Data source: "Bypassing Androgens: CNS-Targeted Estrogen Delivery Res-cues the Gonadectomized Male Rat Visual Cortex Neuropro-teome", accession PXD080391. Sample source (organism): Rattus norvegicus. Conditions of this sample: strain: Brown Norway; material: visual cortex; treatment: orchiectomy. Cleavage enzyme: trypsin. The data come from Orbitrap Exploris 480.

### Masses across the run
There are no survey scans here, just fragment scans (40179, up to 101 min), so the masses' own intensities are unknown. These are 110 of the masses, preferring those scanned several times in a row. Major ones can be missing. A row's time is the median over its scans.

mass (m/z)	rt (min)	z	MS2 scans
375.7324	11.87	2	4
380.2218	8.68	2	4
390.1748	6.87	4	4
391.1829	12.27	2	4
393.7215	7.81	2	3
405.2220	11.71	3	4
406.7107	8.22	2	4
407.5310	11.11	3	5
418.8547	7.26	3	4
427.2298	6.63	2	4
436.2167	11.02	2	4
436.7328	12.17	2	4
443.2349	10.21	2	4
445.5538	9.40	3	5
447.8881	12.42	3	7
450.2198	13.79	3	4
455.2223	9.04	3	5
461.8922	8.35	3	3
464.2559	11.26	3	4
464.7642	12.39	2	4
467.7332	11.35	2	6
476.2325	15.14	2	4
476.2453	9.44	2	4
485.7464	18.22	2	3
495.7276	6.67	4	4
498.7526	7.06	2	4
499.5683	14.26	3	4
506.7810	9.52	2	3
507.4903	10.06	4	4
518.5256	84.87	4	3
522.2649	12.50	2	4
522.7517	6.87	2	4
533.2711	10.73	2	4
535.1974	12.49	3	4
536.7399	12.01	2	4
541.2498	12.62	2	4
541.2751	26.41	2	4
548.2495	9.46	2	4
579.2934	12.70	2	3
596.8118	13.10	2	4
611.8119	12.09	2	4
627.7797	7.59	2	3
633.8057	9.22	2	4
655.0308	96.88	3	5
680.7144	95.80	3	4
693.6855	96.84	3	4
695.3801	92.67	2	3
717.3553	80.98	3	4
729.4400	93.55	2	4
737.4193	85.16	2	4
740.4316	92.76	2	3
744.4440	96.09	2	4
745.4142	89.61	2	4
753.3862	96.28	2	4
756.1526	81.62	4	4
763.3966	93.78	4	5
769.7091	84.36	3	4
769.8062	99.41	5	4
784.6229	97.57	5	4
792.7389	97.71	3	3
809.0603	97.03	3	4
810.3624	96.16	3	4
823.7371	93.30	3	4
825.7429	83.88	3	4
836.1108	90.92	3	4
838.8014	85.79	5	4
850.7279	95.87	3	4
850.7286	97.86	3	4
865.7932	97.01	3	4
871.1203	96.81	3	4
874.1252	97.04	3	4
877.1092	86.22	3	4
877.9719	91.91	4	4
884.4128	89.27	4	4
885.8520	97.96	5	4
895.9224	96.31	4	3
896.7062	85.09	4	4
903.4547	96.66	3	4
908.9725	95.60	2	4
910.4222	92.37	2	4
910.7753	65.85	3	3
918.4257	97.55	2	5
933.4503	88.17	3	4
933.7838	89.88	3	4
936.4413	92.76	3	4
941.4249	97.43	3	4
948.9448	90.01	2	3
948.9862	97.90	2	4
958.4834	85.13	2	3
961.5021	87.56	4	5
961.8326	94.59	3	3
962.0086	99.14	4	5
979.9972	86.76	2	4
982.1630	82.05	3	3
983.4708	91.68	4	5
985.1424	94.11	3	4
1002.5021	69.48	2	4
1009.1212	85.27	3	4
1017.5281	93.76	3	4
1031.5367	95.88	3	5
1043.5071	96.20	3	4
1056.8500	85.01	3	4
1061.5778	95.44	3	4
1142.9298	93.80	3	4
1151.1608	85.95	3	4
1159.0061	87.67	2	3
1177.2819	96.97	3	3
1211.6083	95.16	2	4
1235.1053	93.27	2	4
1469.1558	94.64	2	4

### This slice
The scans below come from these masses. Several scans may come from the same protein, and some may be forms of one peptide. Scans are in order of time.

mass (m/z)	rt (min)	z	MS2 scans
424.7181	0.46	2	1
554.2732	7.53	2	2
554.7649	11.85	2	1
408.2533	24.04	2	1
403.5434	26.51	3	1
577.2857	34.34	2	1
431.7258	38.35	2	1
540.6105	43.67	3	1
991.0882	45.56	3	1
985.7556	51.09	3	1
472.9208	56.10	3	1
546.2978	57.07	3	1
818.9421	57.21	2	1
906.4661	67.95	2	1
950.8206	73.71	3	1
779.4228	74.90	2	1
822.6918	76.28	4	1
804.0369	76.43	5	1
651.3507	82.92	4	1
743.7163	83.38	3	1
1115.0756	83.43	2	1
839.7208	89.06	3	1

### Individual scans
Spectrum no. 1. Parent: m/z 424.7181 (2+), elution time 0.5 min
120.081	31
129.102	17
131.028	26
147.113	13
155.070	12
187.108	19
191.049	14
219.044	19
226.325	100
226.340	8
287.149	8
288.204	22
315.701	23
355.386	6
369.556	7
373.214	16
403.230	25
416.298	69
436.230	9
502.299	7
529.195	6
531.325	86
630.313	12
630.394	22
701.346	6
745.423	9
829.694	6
Marked peaks: 288.204 [y2 +LR]; 416.298 [y3 +K]; 531.325 [y4 +D]
Putative peptide: [Acetyl]-M[Oxidation]AGDKLR (prob. 35%)

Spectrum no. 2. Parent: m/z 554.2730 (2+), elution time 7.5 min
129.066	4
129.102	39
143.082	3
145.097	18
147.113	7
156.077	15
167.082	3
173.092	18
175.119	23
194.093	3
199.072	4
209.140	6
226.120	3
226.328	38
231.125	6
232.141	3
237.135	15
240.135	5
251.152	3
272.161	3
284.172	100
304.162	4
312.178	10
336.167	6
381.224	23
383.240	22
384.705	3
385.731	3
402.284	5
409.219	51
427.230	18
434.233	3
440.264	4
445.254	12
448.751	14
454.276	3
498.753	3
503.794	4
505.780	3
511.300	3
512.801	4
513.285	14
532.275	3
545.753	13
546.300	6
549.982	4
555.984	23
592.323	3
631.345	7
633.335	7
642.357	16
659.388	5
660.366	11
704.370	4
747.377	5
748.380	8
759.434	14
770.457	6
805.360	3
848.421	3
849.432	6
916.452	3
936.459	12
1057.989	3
Marked peaks: 175.119 [y1 +R]; 445.254 [y4 +AQA]; 546.300 [y5 +T]; 633.335 [y6 +S]; 747.377 [y7 +N]; 848.421 [y8 +T]; 173.092 [b2 +TA]; 145.097 [a2]; 545.753 [precursor-17^2]
Putative peptide: TASTNSTAQAR (prob. 99%)

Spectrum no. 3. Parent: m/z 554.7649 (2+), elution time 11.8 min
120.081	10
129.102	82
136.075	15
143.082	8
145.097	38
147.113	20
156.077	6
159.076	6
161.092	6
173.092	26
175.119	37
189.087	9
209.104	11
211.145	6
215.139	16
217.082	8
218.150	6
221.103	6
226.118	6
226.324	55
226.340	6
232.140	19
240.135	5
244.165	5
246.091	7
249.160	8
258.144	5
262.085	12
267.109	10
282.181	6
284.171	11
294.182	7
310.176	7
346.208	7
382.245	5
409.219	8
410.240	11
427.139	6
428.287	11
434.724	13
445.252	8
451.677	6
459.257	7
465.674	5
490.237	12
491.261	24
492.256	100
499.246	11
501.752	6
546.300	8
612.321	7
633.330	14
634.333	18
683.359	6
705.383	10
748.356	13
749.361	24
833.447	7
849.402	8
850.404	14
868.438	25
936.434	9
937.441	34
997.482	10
Against scan 2, this peptide measures about 0.98 Da heavier. The peaks in common include scan 2's b2, y1, y4, y5 and y6. Moved by the same mass: that scan's y7 to 748.356, y8 to 849.402.
Marked peaks: 175.119 [y1 +R]; 445.252 [y4 +AQA]; 546.300 [y5 +T]; 633.330 [y6 +S]; 748.356 [y7 +N[Deamidated]]; 849.402 [y8 +T]; 936.434 [y9 +S]; 173.092 [b2 +TA]; 145.097 [a2]
Putative peptide: TASTN[Deamidated]STAQAR (prob. 99%)

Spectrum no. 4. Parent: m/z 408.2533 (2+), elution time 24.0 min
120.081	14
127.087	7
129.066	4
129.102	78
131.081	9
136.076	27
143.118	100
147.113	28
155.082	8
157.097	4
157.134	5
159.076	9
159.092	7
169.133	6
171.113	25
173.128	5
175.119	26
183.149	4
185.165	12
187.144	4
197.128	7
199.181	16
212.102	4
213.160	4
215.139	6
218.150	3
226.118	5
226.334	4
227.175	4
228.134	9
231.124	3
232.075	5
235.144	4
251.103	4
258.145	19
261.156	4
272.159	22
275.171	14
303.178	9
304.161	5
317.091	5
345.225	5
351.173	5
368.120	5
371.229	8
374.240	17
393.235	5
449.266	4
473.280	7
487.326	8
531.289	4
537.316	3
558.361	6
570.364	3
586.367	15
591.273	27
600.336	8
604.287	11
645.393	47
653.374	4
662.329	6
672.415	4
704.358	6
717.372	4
Marked peaks: 147.113 [y1 +K]; 275.171 [y2 +Q]; 374.240 [y3 +V]; 487.326 [y4 +I]; 558.361 [y5 +A]; 645.393 [y6 +S]; 171.113 [b2 +AV]; 258.145 [b3 +S]; 129.102 [y1-18]; 143.118 [a2]; 272.159 [internal-SAI]; 371.229 [internal-VSAI]
Putative peptide: AVSAIVQK (prob. 99%)

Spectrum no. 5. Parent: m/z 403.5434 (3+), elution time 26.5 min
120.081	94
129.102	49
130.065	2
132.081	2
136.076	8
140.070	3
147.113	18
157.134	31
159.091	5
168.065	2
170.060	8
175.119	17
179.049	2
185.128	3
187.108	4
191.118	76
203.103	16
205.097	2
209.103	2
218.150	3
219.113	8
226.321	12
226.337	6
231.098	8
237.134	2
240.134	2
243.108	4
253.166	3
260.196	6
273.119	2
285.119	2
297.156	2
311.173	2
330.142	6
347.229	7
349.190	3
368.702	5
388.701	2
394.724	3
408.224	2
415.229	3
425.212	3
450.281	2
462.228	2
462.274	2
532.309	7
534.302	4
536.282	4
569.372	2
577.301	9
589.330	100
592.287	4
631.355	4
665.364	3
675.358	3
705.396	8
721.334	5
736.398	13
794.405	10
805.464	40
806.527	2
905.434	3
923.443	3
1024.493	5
Marked peaks: 147.113 [y1 +K]; 408.224 [y3 +NF]; 665.364 [y5 +EK]; 794.405 [y6 +E]; 923.443 [y7 +E]; 462.228 [y7^2]; 1024.493 [y8 +T]; 185.128 [b2 +AI]; 129.102 [y1-18]; 388.701 [y6-18^2]; 905.434 [y7-18]; 157.134 [a2]; 120.081 [F immonium]
Putative peptide: AITEEEKNFK (prob. 99%)
Probably co-isolated: AFGGQSLK/2 at m/z 404.22, with 219.113 [b2]; 260.196 [y2]; 347.229 [y3]; 532.309 [y5]; 589.330 [y6]; 736.398 [y7]

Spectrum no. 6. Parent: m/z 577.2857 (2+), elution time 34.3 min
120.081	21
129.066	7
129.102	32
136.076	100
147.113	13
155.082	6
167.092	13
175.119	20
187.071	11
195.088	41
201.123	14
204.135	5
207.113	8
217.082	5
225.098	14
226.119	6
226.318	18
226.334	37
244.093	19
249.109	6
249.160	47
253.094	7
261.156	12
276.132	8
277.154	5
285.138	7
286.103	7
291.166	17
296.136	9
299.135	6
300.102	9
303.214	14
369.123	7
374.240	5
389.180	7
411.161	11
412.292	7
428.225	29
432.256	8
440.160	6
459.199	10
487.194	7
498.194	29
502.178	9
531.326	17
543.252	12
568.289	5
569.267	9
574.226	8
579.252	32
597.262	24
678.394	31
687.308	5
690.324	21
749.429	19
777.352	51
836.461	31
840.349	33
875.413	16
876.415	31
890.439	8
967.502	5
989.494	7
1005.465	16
Marked peaks: 175.119 [y1 +R]; 303.214 [y2 +K]; 432.256 [y3 +E]; 531.326 [y4 +V]; 678.394 [y5 +F]; 749.429 [y6 +A]; 836.461 [y7 +S]; 967.502 [y8 +M]; 187.071 [b2 +EG]; 300.102 [b3-18]; 120.081 [F immonium]
Putative peptide: EGMSAFVEKR (prob. 99%)
Probably co-isolated: GHTDSVQDISFDHSGK/3 at m/z 577.26, with 147.113 [y1]; 195.088 [b2]; 204.135 [y2]; 291.166 [y3]; 296.136 [b3]; 411.161 [b4]; 428.225 [y4]; 498.194 [b5]; 543.252 [y5]; 597.262 [b6]; 690.324 [y6]; 777.352 [y7]; 840.349 [b8]; 890.439 [y8]; 1005.465 [y9]

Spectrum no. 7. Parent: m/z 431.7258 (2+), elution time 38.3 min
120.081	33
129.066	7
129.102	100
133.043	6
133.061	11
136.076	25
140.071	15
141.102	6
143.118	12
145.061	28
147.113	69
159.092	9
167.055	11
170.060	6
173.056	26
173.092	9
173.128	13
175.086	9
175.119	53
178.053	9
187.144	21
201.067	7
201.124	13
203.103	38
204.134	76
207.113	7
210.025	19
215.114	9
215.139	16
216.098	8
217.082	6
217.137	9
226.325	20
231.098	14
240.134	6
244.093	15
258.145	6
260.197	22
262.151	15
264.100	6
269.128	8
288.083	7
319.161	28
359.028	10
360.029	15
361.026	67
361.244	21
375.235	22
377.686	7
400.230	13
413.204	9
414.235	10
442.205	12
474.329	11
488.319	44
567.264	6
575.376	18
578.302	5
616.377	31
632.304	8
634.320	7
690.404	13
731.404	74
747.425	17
Marked peaks: 175.119 [y1 +R]; 262.151 [y2 +S]; 375.235 [y3 +I]; 488.319 [y4 +I]; 616.377 [y5 +Q]; 731.404 [y6 +D]
Putative peptide: MDQIISR (prob. 99%)

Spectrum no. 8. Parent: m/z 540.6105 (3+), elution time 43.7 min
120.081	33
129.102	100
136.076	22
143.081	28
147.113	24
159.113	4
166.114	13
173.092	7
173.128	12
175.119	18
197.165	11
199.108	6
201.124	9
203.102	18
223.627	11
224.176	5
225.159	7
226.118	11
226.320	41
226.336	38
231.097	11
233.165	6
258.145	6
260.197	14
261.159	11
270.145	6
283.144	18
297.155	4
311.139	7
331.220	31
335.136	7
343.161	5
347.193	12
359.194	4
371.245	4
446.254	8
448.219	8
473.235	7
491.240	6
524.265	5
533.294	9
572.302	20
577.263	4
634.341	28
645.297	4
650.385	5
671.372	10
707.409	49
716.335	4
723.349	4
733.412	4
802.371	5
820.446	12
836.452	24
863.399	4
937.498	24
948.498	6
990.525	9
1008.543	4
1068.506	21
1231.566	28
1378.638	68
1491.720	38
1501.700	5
Marked peaks: 175.119 [y1 +R]; 331.220 [y2 +R]; 166.114 [y2^2]; 223.627 [y3^2 +D]; 491.240 [y8^2]; 1068.506 [y9 +S]; 1231.566 [y10 +Y]; 1378.638 [y11 +F]; 1491.720 [y12 +L]; 723.349 [b12^2]; 716.335 [y6-17]; 863.399 [y7-17]; 224.176 [b2-18]; 225.159 [b2-17]; 371.245 [b3-18]; 120.081 [F immonium]; 136.076 [Y immonium]
Putative peptide: KLFYSTFATDDRR (prob. 99%)

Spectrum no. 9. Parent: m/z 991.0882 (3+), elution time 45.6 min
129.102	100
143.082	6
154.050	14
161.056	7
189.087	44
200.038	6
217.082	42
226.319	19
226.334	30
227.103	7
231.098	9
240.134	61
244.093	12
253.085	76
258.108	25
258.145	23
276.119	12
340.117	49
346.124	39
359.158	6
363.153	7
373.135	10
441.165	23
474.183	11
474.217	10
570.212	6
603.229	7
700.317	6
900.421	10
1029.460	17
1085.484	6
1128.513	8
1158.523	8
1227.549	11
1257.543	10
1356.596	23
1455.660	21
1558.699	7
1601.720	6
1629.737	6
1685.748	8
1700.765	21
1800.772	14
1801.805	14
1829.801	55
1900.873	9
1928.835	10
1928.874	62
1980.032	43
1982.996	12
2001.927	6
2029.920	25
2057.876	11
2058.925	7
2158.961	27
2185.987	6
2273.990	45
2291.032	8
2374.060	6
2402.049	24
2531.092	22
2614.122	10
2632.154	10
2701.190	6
Marked peaks: 253.085 [y2 +M[Oxidation]S]; 340.117 [y3 +S]; 441.165 [y4 +T]; 570.212 [y5 +E]; 217.082 [b2 +SE]; 346.124 [b3 +E]; 474.217 [b4 +K]; 700.317 [b6 +PE]; 1158.523 [b10]; 1558.699 [b13 +EDR]; 1629.737 [b14 +A]; 1700.765 [b15 +A]; 1829.801 [b16 +E]; 1928.874 [b17 +V]; 2029.920 [b18 +T]; 2158.961 [b19 +E]; 2273.990 [b20 +D]; 2402.049 [b21 +Q]; 2531.092 [b22 +E]; 2632.154 [b23 +T]; 276.119 [y3-64]; 1257.543 [b22-17^2]; 2614.122 [b23-18]; 189.087 [a2]; 1601.720 [a14]; 1801.805 [a16]; 1900.873 [a17]; 2001.927 [a18]; 2374.060 [a21]; 143.082 [internal-AA]; 227.103 [internal-PE]; 231.098 [internal-ET]; 240.134 [internal-EK-18]; 244.093 [internal-DQ]; 258.108 [internal-QE]; 258.145 [internal-EK]; 359.158 [internal-QET]; 373.135 [internal-EDQ]; 474.183 [internal-TEDQ]
Putative peptide: SEEKPETVEEEDRAAEVTEDQETSM[Oxidation]S (prob. 99%)

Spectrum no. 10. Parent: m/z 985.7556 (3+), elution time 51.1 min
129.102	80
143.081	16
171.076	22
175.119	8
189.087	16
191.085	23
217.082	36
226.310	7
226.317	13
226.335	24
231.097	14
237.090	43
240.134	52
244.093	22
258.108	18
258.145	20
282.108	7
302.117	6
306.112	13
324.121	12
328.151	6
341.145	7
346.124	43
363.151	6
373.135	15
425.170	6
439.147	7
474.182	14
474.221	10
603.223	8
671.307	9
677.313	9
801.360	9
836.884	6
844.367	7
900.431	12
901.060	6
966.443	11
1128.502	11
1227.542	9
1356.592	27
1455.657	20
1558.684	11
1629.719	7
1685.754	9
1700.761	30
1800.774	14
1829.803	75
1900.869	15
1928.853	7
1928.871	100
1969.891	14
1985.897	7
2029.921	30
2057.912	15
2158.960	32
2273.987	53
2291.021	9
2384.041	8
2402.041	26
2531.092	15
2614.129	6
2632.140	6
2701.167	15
Against scan 9, this peptide measures about 16.00 Da lighter. The peaks in common include that scan's b16, b17, b18, b19, b20, b21, b22 and b23. Shifted by that mass: that scan's y2 to 237.090, y3 to 324.121, y4 to 425.170.
Marked peaks: 237.090 [y2 +MS]; 324.121 [y3 +S]; 425.170 [y4 +T]; 217.082 [b2 +SE]; 346.124 [b3 +E]; 474.221 [b4 +K]; 801.360 [b7 +PET]; 900.431 [b8 +V]; 1558.684 [b13]; 1629.719 [b14 +A]; 1700.761 [b15 +A]; 1829.803 [b16 +E]; 1928.871 [b17 +V]; 2029.921 [b18 +T]; 2158.960 [b19 +E]; 2273.987 [b20 +D]; 2402.041 [b21 +Q]; 2531.092 [b22 +E]; 2632.140 [b23 +T]; 306.112 [y3-18]; 1128.502 [b20-18^2]; 2384.041 [b21-18]; 2614.129 [b23-18]; 2701.167 [b24-18]; 189.087 [a2]; 1900.869 [a17]; 143.081 [internal-AA]; 231.097 [internal-ET]; 240.134 [internal-EK-18]; 244.093 [internal-DQ]; 258.108 [internal-QE]; 258.145 [internal-EK]; 328.151 [internal-PET]; 373.135 [internal-EDQ]; 474.182 [internal-TEDQ]
Putative peptide: SEEKPETVEEEDRAAEVTEDQETSMS (prob. 99%)

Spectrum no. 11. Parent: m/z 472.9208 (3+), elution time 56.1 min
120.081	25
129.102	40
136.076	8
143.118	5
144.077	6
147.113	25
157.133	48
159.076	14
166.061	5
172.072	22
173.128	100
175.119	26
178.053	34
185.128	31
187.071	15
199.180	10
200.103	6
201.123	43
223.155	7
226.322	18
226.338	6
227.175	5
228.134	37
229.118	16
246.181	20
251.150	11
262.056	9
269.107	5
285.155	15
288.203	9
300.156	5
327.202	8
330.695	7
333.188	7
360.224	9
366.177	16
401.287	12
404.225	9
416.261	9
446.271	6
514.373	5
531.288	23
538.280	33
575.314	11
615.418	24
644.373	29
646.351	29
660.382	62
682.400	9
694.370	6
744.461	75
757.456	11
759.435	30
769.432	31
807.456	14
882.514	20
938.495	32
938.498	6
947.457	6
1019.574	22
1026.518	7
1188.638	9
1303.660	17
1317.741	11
Marked peaks: 147.113 [y1 +K]; 694.370 [y5]; 807.456 [y6 +I]; 938.495 [y7 +M]; 1188.638 [y9 +LH]; 1303.660 [y10 +D]; 229.118 [b2 +ID]; 129.102 [y1-18]; 201.123 [a2]; 136.076 [Y immonium]
Putative peptide: IDLHMIRPYMK (prob. 99%)
Probably co-isolated: IAQNFGLQHLSSGHLLR/4 at m/z 473.51, with 175.119 [y1]; 185.128 [b2]; 288.203 [y2]; 401.287 [y3]; 682.400 [y6]; 769.432 [y7]; 882.514 [y8]; 1019.574 [y9]; 1317.741 [y12]

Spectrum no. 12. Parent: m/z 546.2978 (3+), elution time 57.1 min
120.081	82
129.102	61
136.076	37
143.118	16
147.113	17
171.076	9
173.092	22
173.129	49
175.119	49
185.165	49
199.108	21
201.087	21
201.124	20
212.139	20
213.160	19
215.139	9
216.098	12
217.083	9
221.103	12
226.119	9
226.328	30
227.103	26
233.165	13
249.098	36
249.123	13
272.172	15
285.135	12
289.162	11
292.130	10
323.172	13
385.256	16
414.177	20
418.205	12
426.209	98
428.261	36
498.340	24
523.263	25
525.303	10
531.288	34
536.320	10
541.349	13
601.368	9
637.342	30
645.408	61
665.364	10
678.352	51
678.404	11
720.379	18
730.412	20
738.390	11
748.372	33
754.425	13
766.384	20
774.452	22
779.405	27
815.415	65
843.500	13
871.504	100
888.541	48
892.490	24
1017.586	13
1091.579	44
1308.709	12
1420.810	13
Marked peaks: 175.119 [y1 +R]; 272.172 [y2 +P]; 385.256 [y3 +L]; 498.340 [y4 +L]; 645.408 [y5 +F]; 774.452 [y6 +E]; 871.504 [y7 +P]; 1420.810 [y12]; 754.425 [y13^2 +S]; 217.083 [b2 +ES]; 766.384 [b7]; 426.209 [b4-18]; 523.263 [b5-18]; 748.372 [b7-18]; 738.390 [a7]; 323.172 [internal-PPQ]; 120.081 [F immonium]
Putative peptide: ESARPPQPEFLLPR (prob. 99%)
Probably co-isolated: AELNEFLTR/2 at m/z 546.79, with 201.087 [b2]; 536.320 [y4]; 665.364 [y5]; 779.405 [y6]; 892.490 [y7]

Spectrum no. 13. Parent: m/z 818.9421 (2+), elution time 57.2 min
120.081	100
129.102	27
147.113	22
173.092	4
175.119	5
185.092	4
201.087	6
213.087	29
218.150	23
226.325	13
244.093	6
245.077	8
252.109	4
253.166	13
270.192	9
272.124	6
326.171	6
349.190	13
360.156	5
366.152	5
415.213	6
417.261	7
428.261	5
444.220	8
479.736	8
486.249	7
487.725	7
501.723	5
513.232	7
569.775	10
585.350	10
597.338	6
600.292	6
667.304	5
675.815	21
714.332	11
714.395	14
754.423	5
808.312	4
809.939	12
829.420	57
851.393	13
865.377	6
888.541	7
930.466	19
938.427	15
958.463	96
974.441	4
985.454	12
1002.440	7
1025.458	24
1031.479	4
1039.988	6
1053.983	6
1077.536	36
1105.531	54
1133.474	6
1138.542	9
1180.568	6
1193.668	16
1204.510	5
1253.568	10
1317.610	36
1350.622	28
Marked peaks: 175.119 [y1 +R]; 1193.668 [y10]; 597.338 [y10^2]; 754.423 [y13^2 +SAR]; 444.220 [b4]; 809.939 [precursor-18^2]; 120.081 [F immonium]
Putative peptide: ESARPPQPEFLLPR (prob. 60%)
Probably co-isolated: LRFPAEDEFPDLSSHNNHMAK/3 at m/z 819.05, with 147.113 [y1]; 218.150 [y2]; 270.192 [b2]; 349.190 [y3]; 417.261 [b3]; 486.249 [y4]; 585.350 [b5]; 600.292 [y5]; 714.332 [y6]; 714.395 [b6]; 829.420 [b7]; 851.393 [y7]; 938.427 [y8]; 958.463 [b8]; 1025.458 [y9]; 1105.531 [b9]; 1138.542 [y10]; 1253.568 [y11]; 1317.610 [b11]; 1350.622 [y12]

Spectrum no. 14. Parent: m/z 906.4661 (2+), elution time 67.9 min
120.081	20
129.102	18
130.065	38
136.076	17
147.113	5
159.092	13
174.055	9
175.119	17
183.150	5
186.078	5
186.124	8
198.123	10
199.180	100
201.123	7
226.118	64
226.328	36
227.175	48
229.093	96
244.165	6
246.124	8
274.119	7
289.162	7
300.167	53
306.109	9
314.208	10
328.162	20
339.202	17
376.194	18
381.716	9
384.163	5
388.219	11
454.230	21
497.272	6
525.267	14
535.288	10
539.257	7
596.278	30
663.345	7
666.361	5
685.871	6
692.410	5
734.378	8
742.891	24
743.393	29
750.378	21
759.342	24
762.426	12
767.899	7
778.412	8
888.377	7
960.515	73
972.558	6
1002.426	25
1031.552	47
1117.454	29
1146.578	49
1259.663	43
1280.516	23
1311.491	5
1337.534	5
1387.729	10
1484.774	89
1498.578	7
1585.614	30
Marked peaks: 147.113 [y1 +K]; 244.165 [y2 +P]; 388.219 [y4 +SG]; 535.288 [y5 +F]; 663.345 [y6 +Q]; 750.378 [y7 +S]; 960.515 [y9 +PI]; 1031.552 [y10 +A]; 1146.578 [y11 +D]; 1259.663 [y12 +L]; 1387.729 [y13 +Q]; 1484.774 [y14 +P]; 742.891 [y14^2]; 229.093 [b3 +GGN]; 328.162 [b4 +V]; 666.361 [b7 +PQL]; 129.102 [y1-18]; 734.378 [y14-17^2]; 300.167 [a4]; 339.202 [internal-PQL]; 454.230 [internal-PQLD]; 525.267 [internal-PQLDA]; 120.081 [F immonium]; 743.393 [y14^2 13C]
Putative peptide: GGNVPQLDAPISQFSGPK (prob. 99%)

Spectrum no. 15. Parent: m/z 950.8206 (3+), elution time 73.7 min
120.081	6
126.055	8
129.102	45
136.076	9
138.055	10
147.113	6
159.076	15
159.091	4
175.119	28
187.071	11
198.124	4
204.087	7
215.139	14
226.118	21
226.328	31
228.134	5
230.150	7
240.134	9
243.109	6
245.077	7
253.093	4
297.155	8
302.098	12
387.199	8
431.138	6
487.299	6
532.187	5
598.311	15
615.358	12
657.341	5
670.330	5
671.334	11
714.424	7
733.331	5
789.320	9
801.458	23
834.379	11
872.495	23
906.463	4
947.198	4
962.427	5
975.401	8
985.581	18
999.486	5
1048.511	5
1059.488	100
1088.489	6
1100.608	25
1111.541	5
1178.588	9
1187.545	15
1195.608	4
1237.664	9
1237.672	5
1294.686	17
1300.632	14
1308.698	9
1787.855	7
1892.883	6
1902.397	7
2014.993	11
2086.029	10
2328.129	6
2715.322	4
Marked peaks: 175.119 [y1 +R]; 387.199 [y3 +PD]; 733.331 [y6 +TMN]; 834.379 [y7 +T]; 962.427 [y8 +Q]; 1059.488 [y9 +P]; 1187.545 [y10 +Q]; 1300.632 [y11 +L]; 670.330 [b6]; 215.139 [a2]; 297.155 [internal-PQA]; 657.341 [internal-PQAMTK]
Putative peptide: EIPQAMTKPEVVNILQPQTTMNPDR (prob. 90%)
Probably co-isolated: DADETKEWIEEKNQALNTDNYGHDLASVQALQR/4 at m/z 951.20, with 187.071 [b2]; 302.098 [b3]; 431.138 [b4]; 487.299 [y4]; 532.187 [b5]; 615.358 [y5]; 714.424 [y6]; 801.458 [y7]; 872.495 [y8]; 975.401 [b8]; 985.581 [y9]; 1088.489 [b9]; 1100.608 [y10]; 1237.664 [y11]; 1294.686 [y12]; 2014.993 [y18]; 2086.029 [y19]; 2328.129 [y21]

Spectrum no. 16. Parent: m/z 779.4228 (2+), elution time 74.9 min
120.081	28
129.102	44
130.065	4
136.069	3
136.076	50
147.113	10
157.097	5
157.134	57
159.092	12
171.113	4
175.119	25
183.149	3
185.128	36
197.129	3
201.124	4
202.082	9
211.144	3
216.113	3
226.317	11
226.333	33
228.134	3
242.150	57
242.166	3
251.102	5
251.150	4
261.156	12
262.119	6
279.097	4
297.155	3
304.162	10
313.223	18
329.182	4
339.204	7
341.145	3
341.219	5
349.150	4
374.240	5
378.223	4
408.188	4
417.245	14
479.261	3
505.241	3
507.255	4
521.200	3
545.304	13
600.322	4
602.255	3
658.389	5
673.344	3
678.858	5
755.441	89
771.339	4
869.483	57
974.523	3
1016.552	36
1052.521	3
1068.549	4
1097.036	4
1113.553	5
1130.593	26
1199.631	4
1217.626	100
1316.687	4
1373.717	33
Marked peaks: 175.119 [y1 +R]; 304.162 [y2 +E]; 417.245 [y3 +I]; 545.304 [y4 +Q]; 658.389 [y5 +L]; 755.441 [y6 +P]; 869.483 [y7 +N]; 1016.552 [y8 +F]; 1130.593 [y9 +N]; 1217.626 [y10 +S]; 1316.687 [y11 +V]; 1373.717 [y12 +G]; 185.128 [b2 +AI]; 242.150 [b3 +G]; 341.219 [b4 +V]; 157.134 [a2]; 313.223 [a4]; 129.102 [internal-GV-28]; 157.097 [internal-GV]; 171.113 [internal-IG]; 183.149 [internal-PL-28]; 202.082 [internal-SN]; 211.144 [internal-PL]; 262.119 [internal-NF]; 339.204 [internal-PLQ]; 349.150 [internal-SNF]; 120.081 [F immonium]
Putative peptide: AIGVSNFNPLQIER (prob. 99%)

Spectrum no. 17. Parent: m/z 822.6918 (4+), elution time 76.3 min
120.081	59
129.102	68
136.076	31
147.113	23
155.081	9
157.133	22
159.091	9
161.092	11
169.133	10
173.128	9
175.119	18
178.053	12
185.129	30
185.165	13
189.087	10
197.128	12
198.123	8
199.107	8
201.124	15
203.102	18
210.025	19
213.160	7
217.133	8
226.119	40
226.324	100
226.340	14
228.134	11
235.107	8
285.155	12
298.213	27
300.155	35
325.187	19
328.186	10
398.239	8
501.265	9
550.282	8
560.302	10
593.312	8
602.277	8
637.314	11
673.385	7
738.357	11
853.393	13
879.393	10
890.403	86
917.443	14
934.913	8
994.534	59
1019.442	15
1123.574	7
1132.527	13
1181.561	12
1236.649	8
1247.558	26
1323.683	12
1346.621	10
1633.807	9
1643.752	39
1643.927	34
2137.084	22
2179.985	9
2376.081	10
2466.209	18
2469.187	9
Marked peaks: 147.113 [y1 +K]; 560.302 [y5]; 673.385 [y6 +I]; 994.534 [y9 +PSH]; 1123.574 [y10 +E]; 1236.649 [y11 +L]; 1323.683 [y12 +S]; 2137.084 [y21]; 189.087 [b2 +TS]; 129.102 [y1-18]; 328.186 [y6-18^2]; 161.092 [a2]
Putative peptide: TSPQVLGNILKPGTTESGALSLEPSHIGDLQK (prob. 90%)

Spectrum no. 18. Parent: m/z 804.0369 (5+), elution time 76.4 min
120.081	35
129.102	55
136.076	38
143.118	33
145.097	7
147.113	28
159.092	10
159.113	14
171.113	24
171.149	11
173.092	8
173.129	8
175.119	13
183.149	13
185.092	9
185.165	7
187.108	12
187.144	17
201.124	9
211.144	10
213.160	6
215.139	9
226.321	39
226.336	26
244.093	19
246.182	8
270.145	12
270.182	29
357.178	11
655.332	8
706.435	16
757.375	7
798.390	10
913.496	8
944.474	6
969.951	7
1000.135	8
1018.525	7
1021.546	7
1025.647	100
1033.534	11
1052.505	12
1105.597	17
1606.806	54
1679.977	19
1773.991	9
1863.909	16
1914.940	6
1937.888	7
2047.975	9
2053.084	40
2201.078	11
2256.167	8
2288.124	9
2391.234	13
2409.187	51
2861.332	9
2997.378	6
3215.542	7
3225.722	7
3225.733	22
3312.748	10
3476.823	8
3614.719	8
Marked peaks: 147.113 [y1 +K]; 145.097 [y3^2 +AA]; 1025.647 [y9]; 1679.977 [y15]; 3225.722 [y29]; 3312.748 [y30 +S]; 171.113 [b2 +GI]; 270.182 [b3 +V]; 129.102 [y1-18]; 201.124 [y2-17]; 143.118 [a2]; 655.332 [internal-PSLLED]; 136.076 [Y immonium]; 159.092 [W immonium]
Putative peptide: GIVVTAYSPLGSPDRPWAKPEDPSLLEDPRIKEIAAK (prob. 60%)

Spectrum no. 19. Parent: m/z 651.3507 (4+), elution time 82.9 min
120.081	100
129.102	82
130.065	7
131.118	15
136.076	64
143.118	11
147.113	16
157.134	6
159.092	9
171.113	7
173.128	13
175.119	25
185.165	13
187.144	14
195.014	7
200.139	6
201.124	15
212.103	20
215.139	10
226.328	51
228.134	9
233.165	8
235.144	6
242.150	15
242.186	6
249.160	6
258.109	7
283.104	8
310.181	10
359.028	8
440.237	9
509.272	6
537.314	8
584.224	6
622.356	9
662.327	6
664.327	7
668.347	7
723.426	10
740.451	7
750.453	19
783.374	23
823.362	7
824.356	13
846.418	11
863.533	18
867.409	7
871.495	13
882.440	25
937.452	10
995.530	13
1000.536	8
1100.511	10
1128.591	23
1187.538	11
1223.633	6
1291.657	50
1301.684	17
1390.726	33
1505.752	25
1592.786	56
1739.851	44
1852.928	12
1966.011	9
Marked peaks: 175.119 [y1 +R]; 215.139 [y5^3]; 740.451 [y6 +P]; 871.495 [y7 +M]; 1000.536 [y8 +E]; 1128.591 [y9 +Q]; 1291.657 [y10 +Y]; 1390.726 [y11 +V]; 1505.752 [y12 +D]; 1592.786 [y13 +S]; 1739.851 [y14 +F]; 1852.928 [y15 +L]; 1966.011 [y16 +L]; 242.186 [b2 +LK]; 750.453 [b7]; 863.533 [b8 +L]; 723.426 [y6-17]; 310.181 [b6-18^2]; 173.128 [internal-SL-28]; 201.124 [internal-SL]; 212.103 [internal-PN]; 258.109 [internal-QE]; 509.272 [internal-PNPSL]; 622.356 [internal-PNPSLL]; 120.081 [F immonium]; 136.076 [Y immonium]
Putative peptide: LKPNPSLLFSDVYQEMPAQLRR (prob. 99%)
Probably co-isolated: LQQELDDLLVDLDHQR/3 at m/z 650.67, with 242.150 [b2]; 440.237 [y3]; 668.347 [y5]; 783.374 [y6]; 882.440 [y7]; 995.530 [y8]; 1223.633 [y10]

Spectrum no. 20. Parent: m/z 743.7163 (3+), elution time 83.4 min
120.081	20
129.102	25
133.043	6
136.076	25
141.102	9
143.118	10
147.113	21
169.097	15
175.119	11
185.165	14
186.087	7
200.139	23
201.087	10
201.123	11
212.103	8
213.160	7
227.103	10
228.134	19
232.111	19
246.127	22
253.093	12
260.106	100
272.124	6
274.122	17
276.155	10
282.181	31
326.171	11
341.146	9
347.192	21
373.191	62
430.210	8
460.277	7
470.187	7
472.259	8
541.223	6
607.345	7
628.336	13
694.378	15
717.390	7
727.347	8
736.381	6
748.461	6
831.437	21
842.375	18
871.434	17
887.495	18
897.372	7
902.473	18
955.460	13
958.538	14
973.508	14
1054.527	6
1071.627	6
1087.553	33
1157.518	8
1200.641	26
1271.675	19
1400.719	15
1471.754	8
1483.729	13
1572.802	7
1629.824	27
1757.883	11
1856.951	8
Marked peaks: 147.113 [y1 +K]; 276.155 [y2 +E]; 347.192 [y3 +A]; 460.277 [y4 +I]; 607.345 [y5 +F]; 694.378 [y6 +S]; 831.437 [y7 +H]; 902.473 [y8 +A]; 973.508 [y9 +A]; 1087.553 [y10 +N]; 1200.641 [y11 +L]; 1271.675 [y12 +A]; 1400.719 [y13 +E]; 1471.754 [y14 +A]; 736.381 [y14^2]; 1572.802 [y15 +T]; 1629.824 [y16 +G]; 1757.883 [y17 +Q]; 1856.951 [y18 +V]; 260.106 [b2 +VC[Carbamidomethyl]]; 373.191 [b3 +L]; 472.259 [b4 +V]; 129.102 [y1-18]; 232.111 [a2]; 185.165 [internal-LV-28]; 186.087 [internal-QG]; 200.139 [internal-VQ-28]; 201.087 [internal-AE]; 213.160 [internal-LV]; 228.134 [internal-VQ]; 246.127 [internal-C[Carbamidomethyl]L-28]; 272.124 [internal-AEA]; 274.122 [internal-C[Carbamidomethyl]L]; 120.081 [F immonium]; 133.043 [C(cam) immonium]
Putative peptide: VC[Carbamidomethyl]LVQGTAEALNAAHSFIAEK (prob. 99%)

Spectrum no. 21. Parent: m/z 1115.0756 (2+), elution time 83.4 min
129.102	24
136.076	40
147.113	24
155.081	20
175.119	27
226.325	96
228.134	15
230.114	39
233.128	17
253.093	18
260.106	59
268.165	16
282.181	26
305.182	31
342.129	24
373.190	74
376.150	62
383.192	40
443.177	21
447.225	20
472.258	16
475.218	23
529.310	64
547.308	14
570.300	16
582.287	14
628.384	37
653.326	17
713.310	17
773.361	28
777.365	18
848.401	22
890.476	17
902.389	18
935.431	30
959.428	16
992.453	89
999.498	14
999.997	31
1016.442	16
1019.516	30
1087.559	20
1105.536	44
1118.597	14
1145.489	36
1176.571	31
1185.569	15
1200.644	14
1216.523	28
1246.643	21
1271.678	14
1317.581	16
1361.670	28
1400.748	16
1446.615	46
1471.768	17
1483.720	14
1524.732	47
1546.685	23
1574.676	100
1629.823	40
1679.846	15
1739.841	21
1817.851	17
Same neutral mass as scan 20, at another charge and at about the same time. Shared peaks include scan 20's b3, b4, y1, y10, y11, y12, y14 and y16.
Marked peaks: 147.113 [y1 +K]; 1087.559 [y10]; 1200.644 [y11 +L]; 1271.678 [y12 +A]; 1471.768 [y14 +AE]; 1629.823 [y16 +GT]; 260.106 [b2 +VC[Carbamidomethyl]]; 373.190 [b3 +L]; 472.258 [b4 +V]; 129.102 [y1-18]
Putative peptide: VC[Carbamidomethyl]LVQGTAEALNAAHSFIAEK (prob. 90%)

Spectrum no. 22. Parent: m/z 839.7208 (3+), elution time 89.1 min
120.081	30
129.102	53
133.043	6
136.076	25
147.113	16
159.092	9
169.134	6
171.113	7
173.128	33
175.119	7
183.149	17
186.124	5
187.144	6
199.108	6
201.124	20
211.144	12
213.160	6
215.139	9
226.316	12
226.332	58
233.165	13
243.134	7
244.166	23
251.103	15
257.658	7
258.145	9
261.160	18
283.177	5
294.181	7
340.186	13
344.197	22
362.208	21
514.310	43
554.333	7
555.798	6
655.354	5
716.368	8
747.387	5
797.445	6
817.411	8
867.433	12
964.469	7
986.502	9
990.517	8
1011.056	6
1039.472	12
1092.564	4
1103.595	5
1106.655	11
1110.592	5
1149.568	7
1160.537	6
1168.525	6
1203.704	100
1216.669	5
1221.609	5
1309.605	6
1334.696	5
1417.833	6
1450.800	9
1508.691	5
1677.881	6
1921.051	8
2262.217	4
Marked peaks: 175.119 [y1 +R]; 514.310 [y5]; 257.658 [y5^2]; 716.368 [y7 +SD]; 986.502 [y10 +GNV]; 1149.568 [y11 +Y]; 1309.605 [y12 +C[Carbamidomethyl]]; 1508.691 [y14 +AQ]; 251.103 [a2]; 120.081 [F immonium]; 133.043 [C(cam) immonium]; 136.076 [Y immonium]
Putative peptide: DYPLELFMAQC[Carbamidomethyl]YGNVSDPGKGR (prob. 90%)

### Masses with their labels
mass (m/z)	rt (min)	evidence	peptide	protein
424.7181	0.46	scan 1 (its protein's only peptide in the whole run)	[Acetyl]-M[Oxidation]AGDKLR (only a guess)	C5h1orf94, if the peptide is right (rests on one peptide)
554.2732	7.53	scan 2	TASTNSTAQAR	Gng12
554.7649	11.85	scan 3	TASTN[Deamidated]STAQAR	Gng12
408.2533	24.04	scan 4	AVSAIVQK	Nova2
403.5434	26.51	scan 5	AITEEEKNFK	Rpl13
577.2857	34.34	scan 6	EGMSAFVEKR	Echs1
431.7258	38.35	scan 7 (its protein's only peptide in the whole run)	MDQIISR	RCG23054 (A6KN79) (rests on one peptide)
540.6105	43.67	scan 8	KLFYSTFATDDRR	Echs1
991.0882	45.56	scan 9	SEEKPETVEEEDRAAEVTEDQETSM[Oxidation]S	Atcay
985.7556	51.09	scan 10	SEEKPETVEEEDRAAEVTEDQETSMS	Atcay
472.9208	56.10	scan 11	IDLHMIRPYMK	Atcay
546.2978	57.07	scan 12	ESARPPQPEFLLPR	Atcay
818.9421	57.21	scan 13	ESARPPQPEFLLPR (uncertain)	Atcay, if the peptide is right
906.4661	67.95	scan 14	GGNVPQLDAPISQFSGPK	Cadps
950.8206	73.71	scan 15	EIPQAMTKPEVVNILQPQTTMNPDR	Nova2
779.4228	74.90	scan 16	AIGVSNFNPLQIER	Akr1b1
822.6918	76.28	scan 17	TSPQVLGNILKPGTTESGALSLEPSHIGDLQK	Nufip2
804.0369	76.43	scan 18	GIVVTAYSPLGSPDRPWAKPEDPSLLEDPRIKEIAAK (uncertain)	Akr1b1, if the peptide is right
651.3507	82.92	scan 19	LKPNPSLLFSDVYQEMPAQLRR	Bckdha
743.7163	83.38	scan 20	VC[Carbamidomethyl]LVQGTAEALNAAHSFIAEK	Nova2
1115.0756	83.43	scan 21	VC[Carbamidomethyl]LVQGTAEALNAAHSFIAEK	Nova2
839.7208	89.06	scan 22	DYPLELFMAQC[Carbamidomethyl]YGNVSDPGKGR	Bckdha

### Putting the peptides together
- Scans 4, 15, 20 and 21: 3 peptides of NOVA alternative splicing regulator 2 (Nova2, F1M4H5). These scans cover residues 146-166, 169-193 and 256-263 of its 656 residues.
- Scans 6 and 8: 2 peptides of Enoyl-CoA hydratase, mitochondrial (Echs1, P14604). These scans cover residues 261-283 of its 290 residues.
- Scans 9, 10, 11 and 12: 3 peptides of Caytaxin (Atcay, Q1M168). These scans cover residues 166-176 and 333-372 of its 372 residues. Scan 13 may belong here too.
- Scans 19 and 22: 2 peptides of 2-oxoisovalerate dehydrogenase subunit alpha, mitochondrial (Bckdha, P11960). These scans cover residues 164-185 and 397-418 of its 441 residues.